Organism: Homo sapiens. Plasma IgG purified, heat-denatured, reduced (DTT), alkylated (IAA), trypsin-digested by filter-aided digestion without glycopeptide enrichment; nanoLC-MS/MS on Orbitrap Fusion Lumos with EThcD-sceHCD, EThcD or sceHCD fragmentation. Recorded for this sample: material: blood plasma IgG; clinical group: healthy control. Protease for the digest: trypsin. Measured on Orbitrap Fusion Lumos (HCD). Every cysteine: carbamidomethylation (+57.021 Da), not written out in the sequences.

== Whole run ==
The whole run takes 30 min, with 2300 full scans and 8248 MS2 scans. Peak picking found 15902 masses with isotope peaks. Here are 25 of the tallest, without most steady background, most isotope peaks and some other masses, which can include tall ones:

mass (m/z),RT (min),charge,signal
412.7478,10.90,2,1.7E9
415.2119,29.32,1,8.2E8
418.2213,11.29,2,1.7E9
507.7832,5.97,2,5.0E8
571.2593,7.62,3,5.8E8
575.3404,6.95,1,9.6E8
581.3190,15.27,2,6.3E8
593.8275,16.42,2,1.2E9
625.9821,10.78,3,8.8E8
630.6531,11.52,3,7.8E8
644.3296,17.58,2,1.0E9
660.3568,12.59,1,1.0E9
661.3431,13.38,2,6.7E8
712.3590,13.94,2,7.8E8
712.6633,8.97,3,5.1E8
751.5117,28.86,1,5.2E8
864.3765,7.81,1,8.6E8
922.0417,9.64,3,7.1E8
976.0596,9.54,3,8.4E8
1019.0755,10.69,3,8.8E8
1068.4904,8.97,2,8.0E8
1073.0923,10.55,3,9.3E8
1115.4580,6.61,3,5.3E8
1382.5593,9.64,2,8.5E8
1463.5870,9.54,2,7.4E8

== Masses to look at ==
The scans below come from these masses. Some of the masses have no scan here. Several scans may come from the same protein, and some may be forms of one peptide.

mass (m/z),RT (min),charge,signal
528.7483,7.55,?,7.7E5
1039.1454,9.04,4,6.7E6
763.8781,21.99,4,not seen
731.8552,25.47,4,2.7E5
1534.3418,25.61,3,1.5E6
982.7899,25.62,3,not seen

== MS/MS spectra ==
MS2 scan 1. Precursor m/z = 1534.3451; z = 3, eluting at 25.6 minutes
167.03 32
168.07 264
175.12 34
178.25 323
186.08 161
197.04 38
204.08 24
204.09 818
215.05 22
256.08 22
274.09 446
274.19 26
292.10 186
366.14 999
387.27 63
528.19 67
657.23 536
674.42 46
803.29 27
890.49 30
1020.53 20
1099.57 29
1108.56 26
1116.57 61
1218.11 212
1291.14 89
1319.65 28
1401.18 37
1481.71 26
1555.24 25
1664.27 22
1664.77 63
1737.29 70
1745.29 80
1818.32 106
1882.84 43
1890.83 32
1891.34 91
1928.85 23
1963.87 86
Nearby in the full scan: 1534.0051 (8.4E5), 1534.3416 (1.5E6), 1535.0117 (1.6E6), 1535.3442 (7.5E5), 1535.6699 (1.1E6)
Candidate: LDAPTNLQFVNETDSTVLVR plus an N-glycan near 2368 Da; its composition is open, taking the precursor as the M+1 isotope peak
Conf.: probable
Alternatives: n/a
Source protein: Fibronectin (FN1, P02751)
Identified fragments:
oxonium HexNAc-2H2O: 168.07
y1: 175.12
oxonium HexNAc-H2O: 186.08
oxonium HexNAc: 204.09
oxonium NeuAc-H2O: 274.09
y2: 274.19
oxonium NeuAc: 292.10
oxonium HexHexNAc: 366.14
y3: 387.27
oxonium Hex2HexNAc: 528.19
oxonium HexHexNAcNeuAc: 657.23
y6: 674.42
y8: 890.49
b10: 1099.57
Y1^2: 1218.11
Y1+Fuc^2: 1291.14
Y2^2: 1319.65
Y4^2: 1481.71

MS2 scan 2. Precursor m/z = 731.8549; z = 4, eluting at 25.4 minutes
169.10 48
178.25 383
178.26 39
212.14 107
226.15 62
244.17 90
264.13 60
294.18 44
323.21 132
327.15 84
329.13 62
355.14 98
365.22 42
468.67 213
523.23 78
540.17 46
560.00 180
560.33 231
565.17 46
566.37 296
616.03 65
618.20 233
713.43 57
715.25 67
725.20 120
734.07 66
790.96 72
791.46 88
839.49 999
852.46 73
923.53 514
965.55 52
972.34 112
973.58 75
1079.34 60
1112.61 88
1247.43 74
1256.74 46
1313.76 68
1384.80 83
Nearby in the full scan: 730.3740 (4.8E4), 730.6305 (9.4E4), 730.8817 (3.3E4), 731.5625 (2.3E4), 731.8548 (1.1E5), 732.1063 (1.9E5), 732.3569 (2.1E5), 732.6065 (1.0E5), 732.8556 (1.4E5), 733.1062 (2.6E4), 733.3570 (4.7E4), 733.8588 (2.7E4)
Candidate: no confident match

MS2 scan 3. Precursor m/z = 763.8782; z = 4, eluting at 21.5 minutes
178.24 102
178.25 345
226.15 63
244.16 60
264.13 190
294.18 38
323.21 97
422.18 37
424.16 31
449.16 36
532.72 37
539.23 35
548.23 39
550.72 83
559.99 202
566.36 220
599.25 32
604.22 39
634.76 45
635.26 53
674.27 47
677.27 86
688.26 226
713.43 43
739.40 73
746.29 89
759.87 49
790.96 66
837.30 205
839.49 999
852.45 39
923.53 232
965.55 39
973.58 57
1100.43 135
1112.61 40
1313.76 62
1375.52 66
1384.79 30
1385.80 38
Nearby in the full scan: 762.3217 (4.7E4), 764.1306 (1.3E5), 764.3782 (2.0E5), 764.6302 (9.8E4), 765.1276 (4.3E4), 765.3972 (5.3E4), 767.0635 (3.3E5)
Candidate: KCCVECPP[Oxidation]CPAPPVAGPSVFLFPPKPK
Conf.: outside chance
Alternatives: KCCVECP[Oxidation]PCPAPPVAGPSVFLFPPKPK (outside chance)
Source protein: Immunoglobulin heavy constant gamma 2 (IGHG2, P01859), if the peptide is right
Identified fragments under the best match:
y2-18: 226.15
y2: 244.16
internal PPV: 294.18
internal PPK: 323.21
b3: 449.16
internal PP[Oxidation]CPA: 539.23
b4: 548.23
y16^3: 559.99
y5: 566.36
b9^2: 604.22
b5: 677.27
b11^2: 688.26
y6: 713.43
y21^3: 739.40
y15^2: 790.96
b6: 837.30
y16^2: 839.49
y18^2: 923.53
y8: 973.58
y12: 1313.76
b11: 1375.52
y13: 1384.79
y13 isotope: 1385.80

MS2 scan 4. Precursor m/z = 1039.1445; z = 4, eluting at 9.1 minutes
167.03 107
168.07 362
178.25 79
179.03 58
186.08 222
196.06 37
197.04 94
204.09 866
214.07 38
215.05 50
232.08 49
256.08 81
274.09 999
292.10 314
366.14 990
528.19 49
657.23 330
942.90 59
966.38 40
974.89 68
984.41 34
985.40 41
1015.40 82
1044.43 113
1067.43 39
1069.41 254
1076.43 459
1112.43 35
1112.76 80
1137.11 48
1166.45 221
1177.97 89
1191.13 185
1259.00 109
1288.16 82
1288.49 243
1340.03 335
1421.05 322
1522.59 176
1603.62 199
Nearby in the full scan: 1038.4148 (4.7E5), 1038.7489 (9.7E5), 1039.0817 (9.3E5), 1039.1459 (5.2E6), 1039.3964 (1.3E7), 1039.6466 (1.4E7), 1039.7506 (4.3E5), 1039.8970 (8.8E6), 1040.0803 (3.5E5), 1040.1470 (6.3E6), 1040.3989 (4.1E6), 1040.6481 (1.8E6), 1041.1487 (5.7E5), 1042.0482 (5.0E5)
Candidate: no peptide assigned

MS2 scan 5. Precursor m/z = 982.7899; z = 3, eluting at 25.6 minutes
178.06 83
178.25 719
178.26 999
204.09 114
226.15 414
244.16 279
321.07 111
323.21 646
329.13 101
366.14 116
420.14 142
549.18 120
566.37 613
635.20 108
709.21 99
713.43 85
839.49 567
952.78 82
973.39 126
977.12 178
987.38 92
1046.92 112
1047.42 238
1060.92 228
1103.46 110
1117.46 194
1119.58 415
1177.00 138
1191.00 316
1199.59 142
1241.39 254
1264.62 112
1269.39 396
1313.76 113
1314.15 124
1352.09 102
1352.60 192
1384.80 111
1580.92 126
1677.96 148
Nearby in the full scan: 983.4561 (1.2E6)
Candidate: none found

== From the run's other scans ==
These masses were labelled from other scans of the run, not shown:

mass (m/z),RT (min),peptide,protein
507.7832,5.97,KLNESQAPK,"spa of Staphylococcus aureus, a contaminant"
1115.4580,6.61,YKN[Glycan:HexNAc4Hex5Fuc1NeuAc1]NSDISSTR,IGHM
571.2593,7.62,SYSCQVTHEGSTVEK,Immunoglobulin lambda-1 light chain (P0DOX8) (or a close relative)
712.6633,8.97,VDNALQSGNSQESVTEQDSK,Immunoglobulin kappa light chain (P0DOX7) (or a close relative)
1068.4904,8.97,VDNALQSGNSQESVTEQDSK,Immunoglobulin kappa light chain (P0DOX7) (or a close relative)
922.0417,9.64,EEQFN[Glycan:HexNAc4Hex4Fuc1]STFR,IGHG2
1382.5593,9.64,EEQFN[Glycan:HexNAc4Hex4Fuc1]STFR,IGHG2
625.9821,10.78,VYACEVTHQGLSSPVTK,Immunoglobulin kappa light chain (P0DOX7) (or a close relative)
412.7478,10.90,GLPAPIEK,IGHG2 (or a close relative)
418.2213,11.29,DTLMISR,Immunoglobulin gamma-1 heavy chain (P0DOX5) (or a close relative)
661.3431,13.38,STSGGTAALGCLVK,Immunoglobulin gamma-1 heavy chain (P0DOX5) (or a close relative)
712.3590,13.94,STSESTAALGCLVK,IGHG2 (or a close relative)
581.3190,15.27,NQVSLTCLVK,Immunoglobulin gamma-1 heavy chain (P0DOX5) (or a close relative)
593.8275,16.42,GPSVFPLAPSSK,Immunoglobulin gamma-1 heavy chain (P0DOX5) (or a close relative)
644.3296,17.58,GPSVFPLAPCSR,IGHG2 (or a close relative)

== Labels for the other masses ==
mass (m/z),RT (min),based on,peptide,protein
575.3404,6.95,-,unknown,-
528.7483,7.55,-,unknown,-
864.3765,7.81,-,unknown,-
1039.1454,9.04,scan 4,unknown,-
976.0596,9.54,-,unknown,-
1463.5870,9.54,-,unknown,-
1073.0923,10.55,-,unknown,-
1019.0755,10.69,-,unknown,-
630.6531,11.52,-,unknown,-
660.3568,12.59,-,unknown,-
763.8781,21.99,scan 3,KCCVECPP[Oxidation]CPAPPVAGPSVFLFPPKPK (only a guess),"IGHG2, if the peptide is right"
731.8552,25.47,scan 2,unknown,-
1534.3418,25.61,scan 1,"LDAPTNLQFVNETDSTVLVR carrying about 2368 Da of N-glycan of unsettled composition, taking the precursor as the M+1 isotope peak",FN1
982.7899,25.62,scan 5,unknown,-
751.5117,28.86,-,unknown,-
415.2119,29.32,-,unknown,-